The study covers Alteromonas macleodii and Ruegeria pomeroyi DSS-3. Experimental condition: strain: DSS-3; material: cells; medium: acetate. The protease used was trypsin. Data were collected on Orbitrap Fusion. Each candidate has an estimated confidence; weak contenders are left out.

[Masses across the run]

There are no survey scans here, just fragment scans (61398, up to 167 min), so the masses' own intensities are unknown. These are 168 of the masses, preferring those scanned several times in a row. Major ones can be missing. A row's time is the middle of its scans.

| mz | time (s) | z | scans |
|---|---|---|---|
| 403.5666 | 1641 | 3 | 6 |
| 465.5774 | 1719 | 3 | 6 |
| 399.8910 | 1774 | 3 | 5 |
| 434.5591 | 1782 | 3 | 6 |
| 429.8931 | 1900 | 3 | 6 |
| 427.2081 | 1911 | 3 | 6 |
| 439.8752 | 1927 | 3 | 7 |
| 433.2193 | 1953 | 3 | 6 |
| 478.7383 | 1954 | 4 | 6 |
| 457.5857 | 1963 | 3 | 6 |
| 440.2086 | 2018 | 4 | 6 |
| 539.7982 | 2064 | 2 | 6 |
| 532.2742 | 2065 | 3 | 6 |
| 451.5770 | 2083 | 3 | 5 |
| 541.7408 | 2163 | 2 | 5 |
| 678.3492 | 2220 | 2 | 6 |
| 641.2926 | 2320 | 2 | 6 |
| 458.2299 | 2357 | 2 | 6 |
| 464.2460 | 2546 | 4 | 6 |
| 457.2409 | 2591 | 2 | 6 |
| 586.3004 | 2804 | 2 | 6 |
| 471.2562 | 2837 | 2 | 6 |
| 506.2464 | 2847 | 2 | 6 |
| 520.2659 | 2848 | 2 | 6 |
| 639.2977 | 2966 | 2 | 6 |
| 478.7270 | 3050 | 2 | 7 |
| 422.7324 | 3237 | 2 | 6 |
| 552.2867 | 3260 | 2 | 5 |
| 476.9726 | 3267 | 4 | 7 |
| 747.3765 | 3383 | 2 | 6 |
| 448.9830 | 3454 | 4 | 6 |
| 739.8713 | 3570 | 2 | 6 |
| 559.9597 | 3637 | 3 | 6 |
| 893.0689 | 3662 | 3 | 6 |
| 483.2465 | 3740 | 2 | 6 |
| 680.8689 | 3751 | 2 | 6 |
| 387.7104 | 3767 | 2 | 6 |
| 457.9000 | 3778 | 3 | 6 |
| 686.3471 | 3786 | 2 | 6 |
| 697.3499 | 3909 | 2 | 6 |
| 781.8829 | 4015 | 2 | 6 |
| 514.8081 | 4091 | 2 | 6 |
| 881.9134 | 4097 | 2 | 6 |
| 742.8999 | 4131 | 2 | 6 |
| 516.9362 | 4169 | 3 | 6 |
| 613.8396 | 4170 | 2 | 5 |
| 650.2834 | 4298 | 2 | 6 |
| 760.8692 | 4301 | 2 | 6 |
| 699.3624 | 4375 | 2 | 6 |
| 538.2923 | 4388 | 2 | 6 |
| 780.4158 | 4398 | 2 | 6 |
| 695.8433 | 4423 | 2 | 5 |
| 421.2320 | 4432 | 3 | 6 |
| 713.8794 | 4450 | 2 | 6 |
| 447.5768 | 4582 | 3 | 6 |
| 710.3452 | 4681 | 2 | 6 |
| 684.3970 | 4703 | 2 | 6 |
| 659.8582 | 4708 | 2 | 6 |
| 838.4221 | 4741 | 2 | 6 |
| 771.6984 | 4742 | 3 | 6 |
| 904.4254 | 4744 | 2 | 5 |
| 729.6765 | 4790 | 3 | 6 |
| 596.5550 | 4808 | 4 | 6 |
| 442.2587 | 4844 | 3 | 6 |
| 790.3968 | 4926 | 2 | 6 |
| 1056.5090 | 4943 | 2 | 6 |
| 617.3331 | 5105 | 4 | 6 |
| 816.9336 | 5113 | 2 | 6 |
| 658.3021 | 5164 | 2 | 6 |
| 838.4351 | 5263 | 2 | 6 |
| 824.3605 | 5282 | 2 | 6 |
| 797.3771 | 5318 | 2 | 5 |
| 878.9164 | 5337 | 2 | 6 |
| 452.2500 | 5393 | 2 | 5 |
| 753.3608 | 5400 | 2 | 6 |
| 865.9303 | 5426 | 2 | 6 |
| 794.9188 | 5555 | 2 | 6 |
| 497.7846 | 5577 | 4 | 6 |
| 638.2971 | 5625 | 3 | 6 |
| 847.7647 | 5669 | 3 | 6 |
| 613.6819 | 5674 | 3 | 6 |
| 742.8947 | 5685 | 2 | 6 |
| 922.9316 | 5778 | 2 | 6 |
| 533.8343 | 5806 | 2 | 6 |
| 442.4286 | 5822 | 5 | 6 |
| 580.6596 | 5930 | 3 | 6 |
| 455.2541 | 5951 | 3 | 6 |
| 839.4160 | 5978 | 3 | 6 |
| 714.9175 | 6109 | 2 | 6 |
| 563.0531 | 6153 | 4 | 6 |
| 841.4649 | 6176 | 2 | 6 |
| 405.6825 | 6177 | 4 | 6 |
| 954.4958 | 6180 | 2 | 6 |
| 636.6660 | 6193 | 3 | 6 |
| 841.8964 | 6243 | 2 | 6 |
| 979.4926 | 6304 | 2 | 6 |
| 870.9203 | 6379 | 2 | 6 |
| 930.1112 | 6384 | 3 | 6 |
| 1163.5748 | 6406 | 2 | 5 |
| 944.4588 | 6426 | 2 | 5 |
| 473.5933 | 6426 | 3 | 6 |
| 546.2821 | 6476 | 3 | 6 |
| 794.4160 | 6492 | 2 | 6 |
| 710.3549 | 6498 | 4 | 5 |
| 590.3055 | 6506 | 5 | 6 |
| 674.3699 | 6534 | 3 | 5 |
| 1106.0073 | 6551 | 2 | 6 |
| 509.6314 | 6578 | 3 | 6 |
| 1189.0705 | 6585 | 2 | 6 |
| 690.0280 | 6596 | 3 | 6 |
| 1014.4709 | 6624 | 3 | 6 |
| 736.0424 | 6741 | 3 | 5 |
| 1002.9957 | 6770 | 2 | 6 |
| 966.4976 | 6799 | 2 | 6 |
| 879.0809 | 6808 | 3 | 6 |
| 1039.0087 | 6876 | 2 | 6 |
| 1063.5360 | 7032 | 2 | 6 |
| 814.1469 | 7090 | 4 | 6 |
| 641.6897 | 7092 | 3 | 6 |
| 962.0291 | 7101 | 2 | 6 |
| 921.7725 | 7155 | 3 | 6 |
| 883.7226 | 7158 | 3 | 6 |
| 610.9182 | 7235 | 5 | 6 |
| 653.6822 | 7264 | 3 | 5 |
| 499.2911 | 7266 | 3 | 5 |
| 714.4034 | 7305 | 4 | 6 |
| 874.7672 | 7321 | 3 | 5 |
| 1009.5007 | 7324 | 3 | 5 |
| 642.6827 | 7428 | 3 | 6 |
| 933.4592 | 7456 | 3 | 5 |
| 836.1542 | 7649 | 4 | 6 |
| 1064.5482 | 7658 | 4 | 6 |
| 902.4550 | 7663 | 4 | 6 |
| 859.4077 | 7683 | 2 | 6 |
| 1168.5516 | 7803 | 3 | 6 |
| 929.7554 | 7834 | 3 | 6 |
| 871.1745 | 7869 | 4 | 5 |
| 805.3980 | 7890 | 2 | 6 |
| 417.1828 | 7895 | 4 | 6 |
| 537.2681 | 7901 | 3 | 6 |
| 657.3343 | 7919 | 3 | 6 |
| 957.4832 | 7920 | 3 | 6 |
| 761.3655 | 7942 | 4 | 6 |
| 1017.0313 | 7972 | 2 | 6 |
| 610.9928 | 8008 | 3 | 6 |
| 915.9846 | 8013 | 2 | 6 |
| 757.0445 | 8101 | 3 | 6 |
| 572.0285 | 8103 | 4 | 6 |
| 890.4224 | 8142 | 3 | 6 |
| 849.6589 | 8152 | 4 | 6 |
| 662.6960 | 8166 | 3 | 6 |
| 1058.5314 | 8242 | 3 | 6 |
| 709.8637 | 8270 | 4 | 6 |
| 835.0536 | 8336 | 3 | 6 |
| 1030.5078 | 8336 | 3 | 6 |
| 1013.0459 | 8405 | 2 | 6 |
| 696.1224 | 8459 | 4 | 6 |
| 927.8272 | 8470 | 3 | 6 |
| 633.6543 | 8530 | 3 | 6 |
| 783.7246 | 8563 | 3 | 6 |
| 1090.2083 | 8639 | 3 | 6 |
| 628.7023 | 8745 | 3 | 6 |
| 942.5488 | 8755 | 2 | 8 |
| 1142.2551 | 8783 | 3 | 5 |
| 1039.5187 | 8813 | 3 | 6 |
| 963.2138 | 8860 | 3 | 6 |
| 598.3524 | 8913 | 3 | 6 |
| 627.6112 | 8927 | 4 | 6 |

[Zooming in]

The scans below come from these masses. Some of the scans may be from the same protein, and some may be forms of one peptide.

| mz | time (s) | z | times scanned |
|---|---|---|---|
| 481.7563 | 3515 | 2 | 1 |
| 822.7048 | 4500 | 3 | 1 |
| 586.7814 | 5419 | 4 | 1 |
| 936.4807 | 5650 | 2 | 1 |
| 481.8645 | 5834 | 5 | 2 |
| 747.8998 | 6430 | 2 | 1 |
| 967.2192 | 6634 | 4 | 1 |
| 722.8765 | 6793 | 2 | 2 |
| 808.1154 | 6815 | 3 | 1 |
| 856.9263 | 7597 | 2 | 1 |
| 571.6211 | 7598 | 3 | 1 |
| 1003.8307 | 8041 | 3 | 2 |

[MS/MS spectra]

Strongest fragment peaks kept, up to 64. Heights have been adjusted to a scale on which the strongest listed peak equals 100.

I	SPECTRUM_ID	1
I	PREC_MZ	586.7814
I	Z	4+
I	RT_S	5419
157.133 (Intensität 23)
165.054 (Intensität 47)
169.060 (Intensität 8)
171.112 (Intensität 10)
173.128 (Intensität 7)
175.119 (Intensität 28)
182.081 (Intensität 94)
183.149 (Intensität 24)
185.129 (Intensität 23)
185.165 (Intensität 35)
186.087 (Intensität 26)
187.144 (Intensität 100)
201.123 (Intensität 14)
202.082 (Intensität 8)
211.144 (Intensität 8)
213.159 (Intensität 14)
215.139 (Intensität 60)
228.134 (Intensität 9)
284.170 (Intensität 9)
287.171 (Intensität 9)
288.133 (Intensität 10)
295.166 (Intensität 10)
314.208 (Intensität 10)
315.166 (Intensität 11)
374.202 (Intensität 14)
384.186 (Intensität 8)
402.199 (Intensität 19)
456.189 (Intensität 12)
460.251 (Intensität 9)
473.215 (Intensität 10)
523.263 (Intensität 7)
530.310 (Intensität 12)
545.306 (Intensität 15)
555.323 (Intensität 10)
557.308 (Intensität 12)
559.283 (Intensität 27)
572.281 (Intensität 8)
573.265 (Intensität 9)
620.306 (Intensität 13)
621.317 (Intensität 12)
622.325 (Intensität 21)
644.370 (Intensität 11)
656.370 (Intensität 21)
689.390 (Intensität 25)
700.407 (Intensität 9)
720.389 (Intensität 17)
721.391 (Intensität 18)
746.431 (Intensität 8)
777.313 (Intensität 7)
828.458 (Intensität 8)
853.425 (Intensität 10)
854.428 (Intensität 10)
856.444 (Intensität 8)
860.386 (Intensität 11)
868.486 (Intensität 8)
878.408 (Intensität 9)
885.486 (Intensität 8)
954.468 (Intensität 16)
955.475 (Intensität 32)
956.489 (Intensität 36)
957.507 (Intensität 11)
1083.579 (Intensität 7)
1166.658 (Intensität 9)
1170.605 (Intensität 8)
Explained peaks: nothing assigned
Possible sequences: no peptide assigned

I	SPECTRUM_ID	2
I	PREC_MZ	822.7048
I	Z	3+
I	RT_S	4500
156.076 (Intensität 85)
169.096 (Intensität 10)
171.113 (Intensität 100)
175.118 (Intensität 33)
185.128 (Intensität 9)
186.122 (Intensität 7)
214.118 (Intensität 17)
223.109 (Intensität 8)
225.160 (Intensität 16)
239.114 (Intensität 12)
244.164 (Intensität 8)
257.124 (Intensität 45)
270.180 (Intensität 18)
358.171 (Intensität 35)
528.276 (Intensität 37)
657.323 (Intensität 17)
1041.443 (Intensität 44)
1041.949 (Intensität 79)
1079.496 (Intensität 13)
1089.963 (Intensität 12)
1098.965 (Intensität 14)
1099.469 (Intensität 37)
Explained peaks: nothing assigned
Possible sequences: no reliable match

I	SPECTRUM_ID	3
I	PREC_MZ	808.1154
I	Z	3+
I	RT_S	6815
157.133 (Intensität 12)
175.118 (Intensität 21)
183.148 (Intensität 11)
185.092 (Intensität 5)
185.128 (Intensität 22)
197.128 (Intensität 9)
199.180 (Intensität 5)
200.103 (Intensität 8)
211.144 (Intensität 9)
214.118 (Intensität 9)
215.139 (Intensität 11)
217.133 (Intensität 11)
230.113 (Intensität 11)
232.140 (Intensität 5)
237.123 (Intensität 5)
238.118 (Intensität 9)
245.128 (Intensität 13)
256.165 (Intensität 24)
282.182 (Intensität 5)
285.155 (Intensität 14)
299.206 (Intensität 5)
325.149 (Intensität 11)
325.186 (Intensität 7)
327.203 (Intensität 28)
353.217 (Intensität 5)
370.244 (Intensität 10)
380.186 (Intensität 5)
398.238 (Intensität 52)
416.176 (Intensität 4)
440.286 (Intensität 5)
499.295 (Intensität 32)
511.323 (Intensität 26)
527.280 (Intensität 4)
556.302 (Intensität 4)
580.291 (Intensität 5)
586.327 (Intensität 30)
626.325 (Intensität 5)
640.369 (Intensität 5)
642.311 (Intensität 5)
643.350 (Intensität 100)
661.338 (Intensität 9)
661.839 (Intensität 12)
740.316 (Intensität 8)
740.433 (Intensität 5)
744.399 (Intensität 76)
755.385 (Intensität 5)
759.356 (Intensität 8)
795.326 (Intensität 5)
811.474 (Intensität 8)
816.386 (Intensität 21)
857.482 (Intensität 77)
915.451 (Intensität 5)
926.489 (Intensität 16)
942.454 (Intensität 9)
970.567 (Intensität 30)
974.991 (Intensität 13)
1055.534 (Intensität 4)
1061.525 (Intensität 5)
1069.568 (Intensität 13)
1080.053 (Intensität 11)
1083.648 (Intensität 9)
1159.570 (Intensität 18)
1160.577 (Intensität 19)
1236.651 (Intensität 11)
Explained peaks: y1 at 175.118; y2 at 232.140; y5 at 499.295; y6 at 586.327; y7 at 643.350; y8 at 744.399; y9 at 857.482; y10 at 970.567; y11 at 1083.648; b2 at 185.128; b3 at 256.165; b4 at 327.203; b5 at 398.238; b6 at 511.323; b8 at 740.433; b10 at 926.489; y6-NH3 2+ at 285.155; y7-NH3 at 626.325; a2 at 157.133; a4 at 299.206; a5 at 370.244; int(PS) at 185.092; int(PV) at 197.128; int(QA) at 200.103; int(AAA) at 214.118; int(IT) at 215.139; int(TQ) at 230.113; int(PVAG) at 325.186; int(TQAD) at 416.176; int(PSASAL) at 527.280
Possible sequences:
1. ALAAAITQADPSASALILTGSPVAGR	99%

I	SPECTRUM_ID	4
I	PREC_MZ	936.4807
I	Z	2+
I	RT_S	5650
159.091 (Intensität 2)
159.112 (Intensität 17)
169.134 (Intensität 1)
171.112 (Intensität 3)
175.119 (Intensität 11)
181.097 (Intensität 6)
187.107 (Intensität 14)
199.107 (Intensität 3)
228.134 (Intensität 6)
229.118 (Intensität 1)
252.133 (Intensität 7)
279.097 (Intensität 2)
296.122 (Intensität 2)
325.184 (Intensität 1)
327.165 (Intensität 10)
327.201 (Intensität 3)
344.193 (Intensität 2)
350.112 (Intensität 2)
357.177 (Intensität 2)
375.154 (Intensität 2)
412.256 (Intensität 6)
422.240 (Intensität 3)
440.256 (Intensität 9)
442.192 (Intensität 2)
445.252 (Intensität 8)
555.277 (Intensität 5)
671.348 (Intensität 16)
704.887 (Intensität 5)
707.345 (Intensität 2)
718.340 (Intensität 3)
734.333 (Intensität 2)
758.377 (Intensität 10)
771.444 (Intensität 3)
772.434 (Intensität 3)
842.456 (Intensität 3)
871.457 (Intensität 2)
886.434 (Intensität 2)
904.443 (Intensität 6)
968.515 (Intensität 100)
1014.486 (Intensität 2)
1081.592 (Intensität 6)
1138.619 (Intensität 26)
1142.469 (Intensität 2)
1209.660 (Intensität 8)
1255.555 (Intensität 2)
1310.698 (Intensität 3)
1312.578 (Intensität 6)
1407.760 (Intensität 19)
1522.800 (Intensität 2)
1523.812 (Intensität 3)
Explained peaks: y1 at 175.119; y4 at 445.252; y6 at 671.348; y7 at 758.377; y8 at 871.457; y9 at 968.515; y10 at 1081.592; y11 at 1138.619; y12 at 1209.660; y13 at 1310.698; y14 at 1407.760; y15 at 1522.800; b2 at 187.107; b7 at 734.333; b9 at 904.443; b9-H2O at 886.434; a2 at 159.112; int(GL) at 171.112; int(PT-H2O) at 181.097; int(PT) at 199.107; int(YD) at 279.097; int(PTAG) at 327.165; y15 isotope at 1523.812
Possible sequences:
1. SVYDPTAGLPLSPEAQAR	99%

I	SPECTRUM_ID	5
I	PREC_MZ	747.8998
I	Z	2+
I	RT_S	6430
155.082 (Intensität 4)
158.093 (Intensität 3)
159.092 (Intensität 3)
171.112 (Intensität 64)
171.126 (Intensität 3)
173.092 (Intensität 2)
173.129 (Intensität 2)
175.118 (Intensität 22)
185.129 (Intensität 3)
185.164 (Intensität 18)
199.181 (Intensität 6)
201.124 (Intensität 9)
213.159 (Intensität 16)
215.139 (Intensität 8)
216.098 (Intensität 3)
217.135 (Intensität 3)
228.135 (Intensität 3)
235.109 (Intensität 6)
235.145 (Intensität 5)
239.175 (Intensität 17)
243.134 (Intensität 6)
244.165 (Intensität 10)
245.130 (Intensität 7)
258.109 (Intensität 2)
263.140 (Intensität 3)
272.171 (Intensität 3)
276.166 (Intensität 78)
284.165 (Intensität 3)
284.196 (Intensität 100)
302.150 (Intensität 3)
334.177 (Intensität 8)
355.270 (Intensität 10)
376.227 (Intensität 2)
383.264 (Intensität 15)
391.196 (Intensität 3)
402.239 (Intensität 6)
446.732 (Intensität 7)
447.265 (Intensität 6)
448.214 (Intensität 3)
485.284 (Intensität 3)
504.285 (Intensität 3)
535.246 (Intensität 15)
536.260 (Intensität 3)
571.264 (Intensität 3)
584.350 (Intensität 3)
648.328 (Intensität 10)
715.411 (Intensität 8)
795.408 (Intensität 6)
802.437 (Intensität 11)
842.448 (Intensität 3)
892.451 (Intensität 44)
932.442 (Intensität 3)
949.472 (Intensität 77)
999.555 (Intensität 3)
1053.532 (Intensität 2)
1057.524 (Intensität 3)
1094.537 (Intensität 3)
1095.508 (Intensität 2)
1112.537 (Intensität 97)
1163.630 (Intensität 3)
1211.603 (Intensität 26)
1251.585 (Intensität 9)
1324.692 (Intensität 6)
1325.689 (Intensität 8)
Explained peaks: y1 at 175.118; y2 at 276.166; y3 at 391.196; y4 at 448.214; y5 at 535.246; y6 at 648.328; y8 at 892.451; y8 2+ at 446.732; y9 at 949.472; y10 at 1112.537; y11 at 1211.603; y12 at 1324.692; b2 at 171.112; b3 at 284.196; b4 at 383.264; y1-NH3 at 158.093; y9-NH3 at 932.442; y10-NH3 at 1095.508; a4 at 355.270; int(GP) at 155.082; int(LS-CO) at 173.129; int(VL-CO) at 185.164; int(LS) at 201.124; int(VL) at 213.159; int(PF-CO) at 217.135; int(VY-CO) at 235.145; int(PF) at 245.130; int(VY) at 263.140; int(GPF) at 302.150; y12 isotope at 1325.689
Possible sequences:
1. AVLVYGPFLSGDTR	99%

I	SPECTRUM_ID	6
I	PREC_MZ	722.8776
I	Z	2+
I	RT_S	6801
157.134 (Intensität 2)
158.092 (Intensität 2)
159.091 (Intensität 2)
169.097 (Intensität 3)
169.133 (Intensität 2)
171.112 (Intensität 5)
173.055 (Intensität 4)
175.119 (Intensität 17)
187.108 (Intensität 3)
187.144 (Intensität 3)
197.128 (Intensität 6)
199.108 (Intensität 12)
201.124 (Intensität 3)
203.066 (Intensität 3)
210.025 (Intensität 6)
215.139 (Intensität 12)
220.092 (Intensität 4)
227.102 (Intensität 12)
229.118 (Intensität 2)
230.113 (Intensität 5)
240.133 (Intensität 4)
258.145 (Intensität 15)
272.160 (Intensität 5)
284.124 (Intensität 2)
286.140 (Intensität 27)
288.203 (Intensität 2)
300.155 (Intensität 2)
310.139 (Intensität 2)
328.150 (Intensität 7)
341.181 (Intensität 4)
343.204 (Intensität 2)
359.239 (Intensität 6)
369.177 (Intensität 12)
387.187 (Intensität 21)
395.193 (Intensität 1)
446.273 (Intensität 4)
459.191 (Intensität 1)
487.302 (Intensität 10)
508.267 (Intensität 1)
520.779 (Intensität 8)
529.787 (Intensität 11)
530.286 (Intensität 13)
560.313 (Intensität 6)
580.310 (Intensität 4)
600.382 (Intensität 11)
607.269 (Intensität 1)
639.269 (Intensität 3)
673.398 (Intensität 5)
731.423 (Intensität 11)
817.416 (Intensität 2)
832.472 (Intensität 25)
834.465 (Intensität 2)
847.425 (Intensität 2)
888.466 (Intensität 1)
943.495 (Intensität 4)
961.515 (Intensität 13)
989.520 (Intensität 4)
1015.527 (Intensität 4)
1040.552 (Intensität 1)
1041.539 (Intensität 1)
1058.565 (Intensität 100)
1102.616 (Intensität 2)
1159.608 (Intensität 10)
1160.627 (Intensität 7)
Explained peaks: y1 at 175.119; y2 at 288.203; y3 at 359.239; y4 at 487.302; y5 at 600.382; y6 at 731.423; y7 at 832.472; y8 at 961.515; y9 at 1058.565; y9 2+ at 529.787; y10 at 1159.608; y10 2+ at 580.310; b2 at 173.055; b3 at 286.140; b4 at 387.187; y1-NH3 at 158.092; y8-H2O at 943.495; y9-H2O at 1040.552; y9-NH3 at 1041.539; y9-H2O 2+ at 520.779; b4-H2O at 369.177; a3 at 258.145; int(GL) at 171.112; int(LT-CO) at 187.144; int(LT-H2O) at 197.128; int(TP) at 199.108; int(LT) at 215.139; int(PE) at 227.102; int(GLT) at 272.160; int(TPE-H2O) at 310.139; int(TPE) at 328.150; int(PETM) at 459.191; y9 2+ isotope at 530.286
Possible sequences:
1. DGLTPETMIQAIR	99%

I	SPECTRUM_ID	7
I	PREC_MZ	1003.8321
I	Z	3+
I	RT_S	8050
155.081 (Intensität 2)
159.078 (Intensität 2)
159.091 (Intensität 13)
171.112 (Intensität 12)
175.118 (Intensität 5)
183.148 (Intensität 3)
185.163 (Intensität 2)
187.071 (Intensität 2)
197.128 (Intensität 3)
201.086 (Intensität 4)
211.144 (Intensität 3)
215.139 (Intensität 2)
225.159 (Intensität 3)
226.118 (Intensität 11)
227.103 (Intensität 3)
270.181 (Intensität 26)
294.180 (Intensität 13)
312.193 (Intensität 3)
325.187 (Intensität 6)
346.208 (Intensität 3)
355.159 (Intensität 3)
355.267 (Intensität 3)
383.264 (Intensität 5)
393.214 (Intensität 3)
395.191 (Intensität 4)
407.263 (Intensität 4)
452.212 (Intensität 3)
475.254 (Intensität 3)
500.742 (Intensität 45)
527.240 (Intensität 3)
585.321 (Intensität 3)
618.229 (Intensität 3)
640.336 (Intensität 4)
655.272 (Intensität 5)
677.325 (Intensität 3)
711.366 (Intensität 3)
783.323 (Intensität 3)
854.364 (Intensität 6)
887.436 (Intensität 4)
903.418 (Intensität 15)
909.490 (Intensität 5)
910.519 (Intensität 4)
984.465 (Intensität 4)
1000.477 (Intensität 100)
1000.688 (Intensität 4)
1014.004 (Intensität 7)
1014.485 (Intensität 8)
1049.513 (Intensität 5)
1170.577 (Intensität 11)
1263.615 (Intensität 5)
Explained peaks: y3 at 346.208; y4 at 475.254; y6 at 677.325; y8 at 903.418; y8 2+ at 452.212; y9 at 1000.477; y9 2+ at 500.742; y11 at 1170.577; b2 at 171.112; b3 at 270.181; b4 at 383.264; b6 at 585.321; b9 at 909.490; a4 at 355.267; int(LP-CO) at 183.148; int(AE) at 201.086; int(LP) at 211.144; int(PQ) at 226.118; int(PE) at 227.103; int(PQV) at 325.187; int(PPEA) at 395.191; int(PPEAME) at 655.272; W immonium at 159.091
Possible sequences:
1. GLVISDPQVLAEC[Carbamidomethyl]WAEAGLPPEAMEQAK	90%

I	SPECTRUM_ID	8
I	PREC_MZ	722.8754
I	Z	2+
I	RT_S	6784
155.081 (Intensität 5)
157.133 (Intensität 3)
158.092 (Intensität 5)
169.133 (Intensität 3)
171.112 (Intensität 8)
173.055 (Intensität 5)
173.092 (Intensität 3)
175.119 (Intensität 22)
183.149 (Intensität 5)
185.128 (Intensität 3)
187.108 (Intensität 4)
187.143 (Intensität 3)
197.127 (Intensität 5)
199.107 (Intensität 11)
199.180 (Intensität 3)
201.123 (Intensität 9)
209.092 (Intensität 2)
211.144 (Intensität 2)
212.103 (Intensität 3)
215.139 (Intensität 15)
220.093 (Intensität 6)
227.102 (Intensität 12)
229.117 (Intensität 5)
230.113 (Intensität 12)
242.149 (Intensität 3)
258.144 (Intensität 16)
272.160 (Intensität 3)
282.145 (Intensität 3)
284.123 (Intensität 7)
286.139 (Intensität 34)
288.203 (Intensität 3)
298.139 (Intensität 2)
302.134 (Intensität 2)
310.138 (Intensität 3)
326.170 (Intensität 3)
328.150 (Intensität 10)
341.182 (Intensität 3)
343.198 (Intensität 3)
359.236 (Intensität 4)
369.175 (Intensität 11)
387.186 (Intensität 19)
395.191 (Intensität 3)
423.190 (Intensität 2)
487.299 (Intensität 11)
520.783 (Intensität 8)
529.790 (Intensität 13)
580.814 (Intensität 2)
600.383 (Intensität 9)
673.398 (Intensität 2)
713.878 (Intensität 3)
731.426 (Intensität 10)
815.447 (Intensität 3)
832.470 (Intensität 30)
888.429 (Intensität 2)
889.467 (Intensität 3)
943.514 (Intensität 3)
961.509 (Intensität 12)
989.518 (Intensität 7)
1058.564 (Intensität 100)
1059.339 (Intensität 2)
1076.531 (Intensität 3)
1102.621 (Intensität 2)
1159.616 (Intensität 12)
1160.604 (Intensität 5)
The same precursor as scan 6 and at about the same time. Shared peaks include that scan's y4, y5, y6, y7, y8, y9, y9 2+ and y10.
Explained peaks: y1 at 175.119; y2 at 288.203; y3 at 359.236; y4 at 487.299; y5 at 600.383; y6 at 731.426; y7 at 832.470; y8 at 961.509; y9 at 1058.564; y9 2+ at 529.790; y10 at 1159.616; b2 at 173.055; b3 at 286.139; b4 at 387.186; y1-NH3 at 158.092; y7-NH3 at 815.447; y8-H2O at 943.514; y9-H2O 2+ at 520.783; b4-H2O at 369.175; a3 at 258.144; p-H2O 2+ at 713.878; int(AI-CO) at 157.133; int(GL) at 171.112; int(AI) at 185.128; int(LT-CO) at 187.143; int(LT-H2O) at 197.127; int(TP) at 199.107; int(PE-H2O) at 209.092; int(LT) at 215.139; int(PE) at 227.102; int(IQ) at 242.149; int(GLT) at 272.160; int(TPE-H2O) at 310.138; int(TPE) at 328.150
Possible sequences:
1. DGLTPETMIQAIR	99%

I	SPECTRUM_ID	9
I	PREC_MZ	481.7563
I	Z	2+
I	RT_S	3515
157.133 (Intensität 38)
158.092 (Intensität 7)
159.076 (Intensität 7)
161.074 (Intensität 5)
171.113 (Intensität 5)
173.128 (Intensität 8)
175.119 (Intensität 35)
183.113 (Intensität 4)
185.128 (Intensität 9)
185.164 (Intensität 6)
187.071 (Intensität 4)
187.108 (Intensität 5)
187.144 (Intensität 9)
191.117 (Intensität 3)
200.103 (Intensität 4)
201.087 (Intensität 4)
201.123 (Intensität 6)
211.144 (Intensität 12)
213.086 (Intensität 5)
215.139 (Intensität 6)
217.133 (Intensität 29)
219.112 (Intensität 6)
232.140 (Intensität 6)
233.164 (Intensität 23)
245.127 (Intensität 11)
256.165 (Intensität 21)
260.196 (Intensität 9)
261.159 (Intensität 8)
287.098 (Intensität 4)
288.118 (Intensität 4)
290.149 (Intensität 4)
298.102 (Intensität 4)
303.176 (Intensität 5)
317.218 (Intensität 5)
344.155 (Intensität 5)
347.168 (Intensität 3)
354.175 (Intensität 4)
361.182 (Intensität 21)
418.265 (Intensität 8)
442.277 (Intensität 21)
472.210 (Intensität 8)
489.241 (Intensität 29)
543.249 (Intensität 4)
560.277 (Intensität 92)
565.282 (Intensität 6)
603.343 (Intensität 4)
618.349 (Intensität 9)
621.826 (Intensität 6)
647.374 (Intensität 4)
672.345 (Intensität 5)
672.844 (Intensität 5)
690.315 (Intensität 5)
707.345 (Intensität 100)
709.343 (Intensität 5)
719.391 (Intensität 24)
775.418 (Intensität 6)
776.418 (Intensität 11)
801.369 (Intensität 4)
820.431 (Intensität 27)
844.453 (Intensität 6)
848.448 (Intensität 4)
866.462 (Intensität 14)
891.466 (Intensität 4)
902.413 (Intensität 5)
Explained peaks: y1 at 175.119; y3 at 361.182; y4 at 489.241; y4 2+ at 245.127; y5 at 560.277; y6 at 707.345; y6 2+ at 354.175; y7 at 820.431; y8 at 891.466; b3 at 256.165; y1-NH3 at 158.092; y3-NH3 at 344.155; y4-NH3 at 472.210; y5-NH3 at 543.249; y6-NH3 at 690.315; int(AL-CO) at 157.133; int(GE-CO) at 159.076; int(AL) at 185.128; int(GE) at 187.071; int(FA-CO) at 191.117; int(AQ) at 200.103; int(FA) at 219.112; int(LF-CO) at 233.164; int(LF) at 261.159; int(FAQ) at 347.168
Possible sequences:
1. AALFAQGER	99%

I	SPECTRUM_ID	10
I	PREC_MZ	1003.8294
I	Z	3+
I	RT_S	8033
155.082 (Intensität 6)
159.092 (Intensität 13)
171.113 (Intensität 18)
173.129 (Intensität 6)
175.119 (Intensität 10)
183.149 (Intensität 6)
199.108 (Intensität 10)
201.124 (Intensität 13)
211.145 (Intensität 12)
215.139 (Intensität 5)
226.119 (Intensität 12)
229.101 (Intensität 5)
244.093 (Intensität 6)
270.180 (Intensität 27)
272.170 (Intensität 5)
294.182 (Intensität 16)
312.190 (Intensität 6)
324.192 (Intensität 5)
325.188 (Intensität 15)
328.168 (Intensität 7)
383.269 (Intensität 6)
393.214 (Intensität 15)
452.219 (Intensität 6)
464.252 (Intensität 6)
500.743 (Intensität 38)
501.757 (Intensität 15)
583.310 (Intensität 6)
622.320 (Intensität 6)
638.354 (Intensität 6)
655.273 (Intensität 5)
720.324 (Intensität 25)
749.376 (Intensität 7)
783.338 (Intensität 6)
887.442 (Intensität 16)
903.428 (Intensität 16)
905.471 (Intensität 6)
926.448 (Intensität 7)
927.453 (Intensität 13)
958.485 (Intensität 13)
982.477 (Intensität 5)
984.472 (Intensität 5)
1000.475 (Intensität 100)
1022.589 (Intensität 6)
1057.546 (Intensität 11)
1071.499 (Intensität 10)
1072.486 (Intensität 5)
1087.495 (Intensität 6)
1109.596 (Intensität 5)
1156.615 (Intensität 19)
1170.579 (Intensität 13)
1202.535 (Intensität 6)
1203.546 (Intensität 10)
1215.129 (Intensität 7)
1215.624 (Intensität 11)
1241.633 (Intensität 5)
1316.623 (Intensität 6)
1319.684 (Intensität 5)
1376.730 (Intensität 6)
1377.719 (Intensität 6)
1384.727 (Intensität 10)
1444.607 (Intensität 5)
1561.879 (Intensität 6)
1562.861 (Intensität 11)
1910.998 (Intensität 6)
The same precursor as scan 7 and at about the same time. Recurring here: scan 7's b2, b3, b4, y8, y8 2+, y9, y9 2+ and y11.
Explained peaks: y8 at 903.428; y8 2+ at 452.219; y9 at 1000.475; y9 2+ at 500.743; y11 at 1170.579; y12 at 1241.633; b2 at 171.113; b3 at 270.180; b4 at 383.269; b10 at 1022.589; y2-NH3 at 201.124; y9-H2O at 982.477; int(PQV) at 325.188; int(PQVLAE) at 638.354; int(PPEAME) at 655.273; W immonium at 159.092
Possible sequences:
1. GLVISDPQVLAEC[Carbamidomethyl]WAEAGLPPEAMEQAK	90%

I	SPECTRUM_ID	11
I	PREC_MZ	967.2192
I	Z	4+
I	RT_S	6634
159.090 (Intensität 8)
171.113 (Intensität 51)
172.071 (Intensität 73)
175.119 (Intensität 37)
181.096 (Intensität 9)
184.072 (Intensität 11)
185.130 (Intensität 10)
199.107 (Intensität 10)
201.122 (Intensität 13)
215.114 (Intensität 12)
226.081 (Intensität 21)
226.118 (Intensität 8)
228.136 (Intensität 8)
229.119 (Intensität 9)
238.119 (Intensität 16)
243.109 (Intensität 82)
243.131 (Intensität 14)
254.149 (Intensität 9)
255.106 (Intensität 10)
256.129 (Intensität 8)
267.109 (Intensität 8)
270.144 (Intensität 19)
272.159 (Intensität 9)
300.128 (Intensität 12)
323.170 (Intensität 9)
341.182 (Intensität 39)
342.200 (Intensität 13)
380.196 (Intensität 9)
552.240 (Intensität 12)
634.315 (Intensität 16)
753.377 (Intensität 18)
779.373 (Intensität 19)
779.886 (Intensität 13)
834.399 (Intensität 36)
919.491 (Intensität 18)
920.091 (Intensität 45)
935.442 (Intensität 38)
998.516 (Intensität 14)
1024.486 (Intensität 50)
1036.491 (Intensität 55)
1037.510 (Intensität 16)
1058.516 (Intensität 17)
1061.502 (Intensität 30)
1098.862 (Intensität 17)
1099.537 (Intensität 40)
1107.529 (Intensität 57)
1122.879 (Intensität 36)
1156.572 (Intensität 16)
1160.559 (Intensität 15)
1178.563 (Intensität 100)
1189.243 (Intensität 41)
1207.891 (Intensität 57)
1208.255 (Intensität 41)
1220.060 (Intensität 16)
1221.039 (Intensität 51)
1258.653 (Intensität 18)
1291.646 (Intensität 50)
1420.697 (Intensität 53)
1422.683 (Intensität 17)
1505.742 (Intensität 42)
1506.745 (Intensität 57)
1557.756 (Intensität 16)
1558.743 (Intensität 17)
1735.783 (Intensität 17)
Explained peaks: nothing assigned
Possible sequences: not identified

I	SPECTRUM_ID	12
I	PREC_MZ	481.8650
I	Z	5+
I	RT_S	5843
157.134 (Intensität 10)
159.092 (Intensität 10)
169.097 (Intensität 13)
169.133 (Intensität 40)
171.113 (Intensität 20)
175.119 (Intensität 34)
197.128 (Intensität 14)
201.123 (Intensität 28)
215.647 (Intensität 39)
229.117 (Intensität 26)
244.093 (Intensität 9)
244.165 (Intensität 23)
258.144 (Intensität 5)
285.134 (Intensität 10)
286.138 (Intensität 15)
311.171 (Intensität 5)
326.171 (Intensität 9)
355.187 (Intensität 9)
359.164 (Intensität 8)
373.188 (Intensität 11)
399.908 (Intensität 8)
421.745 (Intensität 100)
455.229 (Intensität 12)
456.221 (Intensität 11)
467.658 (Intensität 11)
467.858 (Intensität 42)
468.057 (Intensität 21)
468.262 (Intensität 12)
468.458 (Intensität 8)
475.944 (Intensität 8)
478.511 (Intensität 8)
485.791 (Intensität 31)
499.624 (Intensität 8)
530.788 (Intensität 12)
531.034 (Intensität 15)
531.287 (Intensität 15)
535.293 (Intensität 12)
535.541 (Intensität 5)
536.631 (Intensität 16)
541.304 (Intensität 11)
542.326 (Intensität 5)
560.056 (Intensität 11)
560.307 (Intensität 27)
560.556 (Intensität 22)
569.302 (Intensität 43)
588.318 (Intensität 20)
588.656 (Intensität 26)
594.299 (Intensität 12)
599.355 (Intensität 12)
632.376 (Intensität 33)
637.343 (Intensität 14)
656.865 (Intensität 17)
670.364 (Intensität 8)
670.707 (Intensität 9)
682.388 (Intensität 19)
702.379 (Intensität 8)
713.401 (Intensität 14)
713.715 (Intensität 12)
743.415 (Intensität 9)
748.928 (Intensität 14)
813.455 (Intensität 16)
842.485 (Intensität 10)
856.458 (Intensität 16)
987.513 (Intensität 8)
Explained peaks: nothing assigned
Possible sequences: unidentified

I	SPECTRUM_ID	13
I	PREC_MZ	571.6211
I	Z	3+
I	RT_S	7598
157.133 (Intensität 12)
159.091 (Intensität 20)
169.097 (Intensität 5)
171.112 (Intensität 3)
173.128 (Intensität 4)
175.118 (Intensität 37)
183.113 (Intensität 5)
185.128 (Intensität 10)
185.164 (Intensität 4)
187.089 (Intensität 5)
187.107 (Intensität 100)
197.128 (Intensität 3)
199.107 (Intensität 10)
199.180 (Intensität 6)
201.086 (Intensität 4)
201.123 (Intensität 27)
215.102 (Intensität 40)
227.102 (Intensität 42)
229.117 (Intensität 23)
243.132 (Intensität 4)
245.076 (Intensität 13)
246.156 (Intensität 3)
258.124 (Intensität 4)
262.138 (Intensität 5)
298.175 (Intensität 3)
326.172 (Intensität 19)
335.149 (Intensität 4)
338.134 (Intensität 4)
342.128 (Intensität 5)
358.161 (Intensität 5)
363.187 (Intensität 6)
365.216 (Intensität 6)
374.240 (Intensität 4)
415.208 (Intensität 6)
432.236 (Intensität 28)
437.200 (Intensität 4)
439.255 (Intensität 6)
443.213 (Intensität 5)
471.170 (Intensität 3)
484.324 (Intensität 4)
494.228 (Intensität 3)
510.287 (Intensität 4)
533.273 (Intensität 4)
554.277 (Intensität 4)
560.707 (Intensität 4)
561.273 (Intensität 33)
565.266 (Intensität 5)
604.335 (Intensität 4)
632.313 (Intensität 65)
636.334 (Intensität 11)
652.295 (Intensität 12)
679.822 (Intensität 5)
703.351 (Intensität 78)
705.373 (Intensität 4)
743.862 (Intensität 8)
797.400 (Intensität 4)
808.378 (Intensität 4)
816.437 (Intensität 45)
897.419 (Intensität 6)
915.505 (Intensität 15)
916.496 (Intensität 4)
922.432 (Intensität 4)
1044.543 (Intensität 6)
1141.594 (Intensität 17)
Explained peaks: y1 at 175.118; y2 at 246.156; y3 at 432.236; y4 at 561.273; y5 at 632.313; y6 at 703.351; y7 at 816.437; y8 at 915.505; y9 at 1044.543; y10 at 1141.594; b2 at 215.102; b4 at 443.213; b8 at 897.419; y3-NH3 at 415.208; a2 at 187.107; int(LA-CO) at 157.133; int(LA) at 185.128; int(EP-CO) at 199.107; int(AE) at 201.086; int(LD-CO) at 201.123; int(EP) at 227.102; int(LD) at 229.117; int(DE) at 245.076; int(WA) at 258.124; int(PEV) at 326.172; int(DEP) at 342.128; int(LDE) at 358.161; int(PEVL) at 439.255; int(DEPE) at 471.170; W immonium at 159.091
Possible sequences:
1. DVLDEPEVLAAEWAR	99%

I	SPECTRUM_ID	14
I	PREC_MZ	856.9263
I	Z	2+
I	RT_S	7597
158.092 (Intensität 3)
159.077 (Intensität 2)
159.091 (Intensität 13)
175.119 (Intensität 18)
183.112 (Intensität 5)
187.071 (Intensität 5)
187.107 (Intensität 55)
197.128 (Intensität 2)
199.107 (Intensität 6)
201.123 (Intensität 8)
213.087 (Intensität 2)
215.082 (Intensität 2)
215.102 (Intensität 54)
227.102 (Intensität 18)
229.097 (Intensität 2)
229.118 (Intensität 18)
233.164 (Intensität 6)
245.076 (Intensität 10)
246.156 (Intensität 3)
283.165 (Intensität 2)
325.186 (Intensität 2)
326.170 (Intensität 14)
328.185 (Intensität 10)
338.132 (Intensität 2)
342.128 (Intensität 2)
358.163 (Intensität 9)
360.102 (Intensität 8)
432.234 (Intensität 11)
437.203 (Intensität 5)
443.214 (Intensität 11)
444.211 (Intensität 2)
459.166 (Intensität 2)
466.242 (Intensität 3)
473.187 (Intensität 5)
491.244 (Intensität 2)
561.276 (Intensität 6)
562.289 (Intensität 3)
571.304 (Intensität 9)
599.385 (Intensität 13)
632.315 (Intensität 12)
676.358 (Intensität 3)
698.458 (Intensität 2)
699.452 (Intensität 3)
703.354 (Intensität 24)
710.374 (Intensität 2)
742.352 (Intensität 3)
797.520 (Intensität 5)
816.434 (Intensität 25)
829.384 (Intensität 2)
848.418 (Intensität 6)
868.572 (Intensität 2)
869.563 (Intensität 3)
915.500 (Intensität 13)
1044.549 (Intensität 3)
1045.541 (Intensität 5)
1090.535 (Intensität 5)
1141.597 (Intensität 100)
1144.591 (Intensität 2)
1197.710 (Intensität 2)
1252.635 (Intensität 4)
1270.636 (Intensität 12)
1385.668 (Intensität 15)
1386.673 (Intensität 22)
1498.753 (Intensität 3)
The same neutral mass as scan 13, in a different charge state and at about the same time. Shared peaks include scan 13's y3, y4, y5, y6, y7, y8, y9 and y10.
Explained peaks: y1 at 175.119; y2 at 246.156; y3 at 432.234; y4 at 561.276; y5 at 632.315; y6 at 703.354; y7 at 816.434; y8 at 915.500; y9 at 1044.549; y10 at 1141.597; y10 2+ at 571.304; y11 at 1270.636; y12 at 1385.668; y13 at 1498.753; b2 at 215.102; b3 at 328.185; b4 at 443.214; y1-NH3 at 158.092; y11-H2O at 1252.635; a2 at 187.107; p-NH3 2+ at 848.418; int(EP-CO) at 199.107; int(LD-CO) at 201.123; int(EP) at 227.102; int(LD) at 229.118; int(DE) at 245.076; int(PEV) at 326.170; int(DEP) at 342.128; W immonium at 159.091; y12 isotope at 1386.673
Possible sequences:
1. DVLDEPEVLAAEWAR	99%

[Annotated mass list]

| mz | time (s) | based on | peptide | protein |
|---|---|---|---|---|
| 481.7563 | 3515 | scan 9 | AALFAQGER | 2-hydroxychromene-2-carboxylate isomerase (Q5LXG7) |
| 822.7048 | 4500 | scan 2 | no label | - |
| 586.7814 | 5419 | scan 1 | no label | - |
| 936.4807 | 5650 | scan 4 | SVYDPTAGLPLSPEAQAR | Glycosyl transferase family 28 C-terminal domain-containing protein (Q5LVY9) |
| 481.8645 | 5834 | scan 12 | no label | - |
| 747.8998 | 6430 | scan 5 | AVLVYGPFLSGDTR | Glycosyl transferase family 28 C-terminal domain-containing protein (Q5LVY9) |
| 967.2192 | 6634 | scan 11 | no label | - |
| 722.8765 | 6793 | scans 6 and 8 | DGLTPETMIQAIR | Glycosyl transferase family 28 C-terminal domain-containing protein (Q5LVY9) |
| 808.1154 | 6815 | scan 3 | ALAAAITQADPSASALILTGSPVAGR | Glycosyl transferase family 28 C-terminal domain-containing protein (Q5LVY9) |
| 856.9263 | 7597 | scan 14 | DVLDEPEVLAAEWAR | Glycosyl transferase family 28 C-terminal domain-containing protein (Q5LVY9) |
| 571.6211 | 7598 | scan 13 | DVLDEPEVLAAEWAR | Glycosyl transferase family 28 C-terminal domain-containing protein (Q5LVY9) |
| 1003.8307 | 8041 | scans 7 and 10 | GLVISDPQVLAEC[Carbamidomethyl]WAEAGLPPEAMEQAK | 2-hydroxychromene-2-carboxylate isomerase (Q5LXG7) |

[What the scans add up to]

- Scans 3, 4, 5, 6, 8, 13 and 14: 5 peptides of Glycosyl transferase family 28 C-terminal domain-containing protein (SPO0555, Q5LVY9). These scans cover residues 34-59, 148-162, 183-200, 254-267 and 352-364 of its 404 residues.
- Scans 7, 9 and 10: 2 peptides of 2-hydroxychromene-2-carboxylate isomerase (SPO0385, Q5LXG7). These scans cover residues 121-148 and 154-162 of its 197 residues.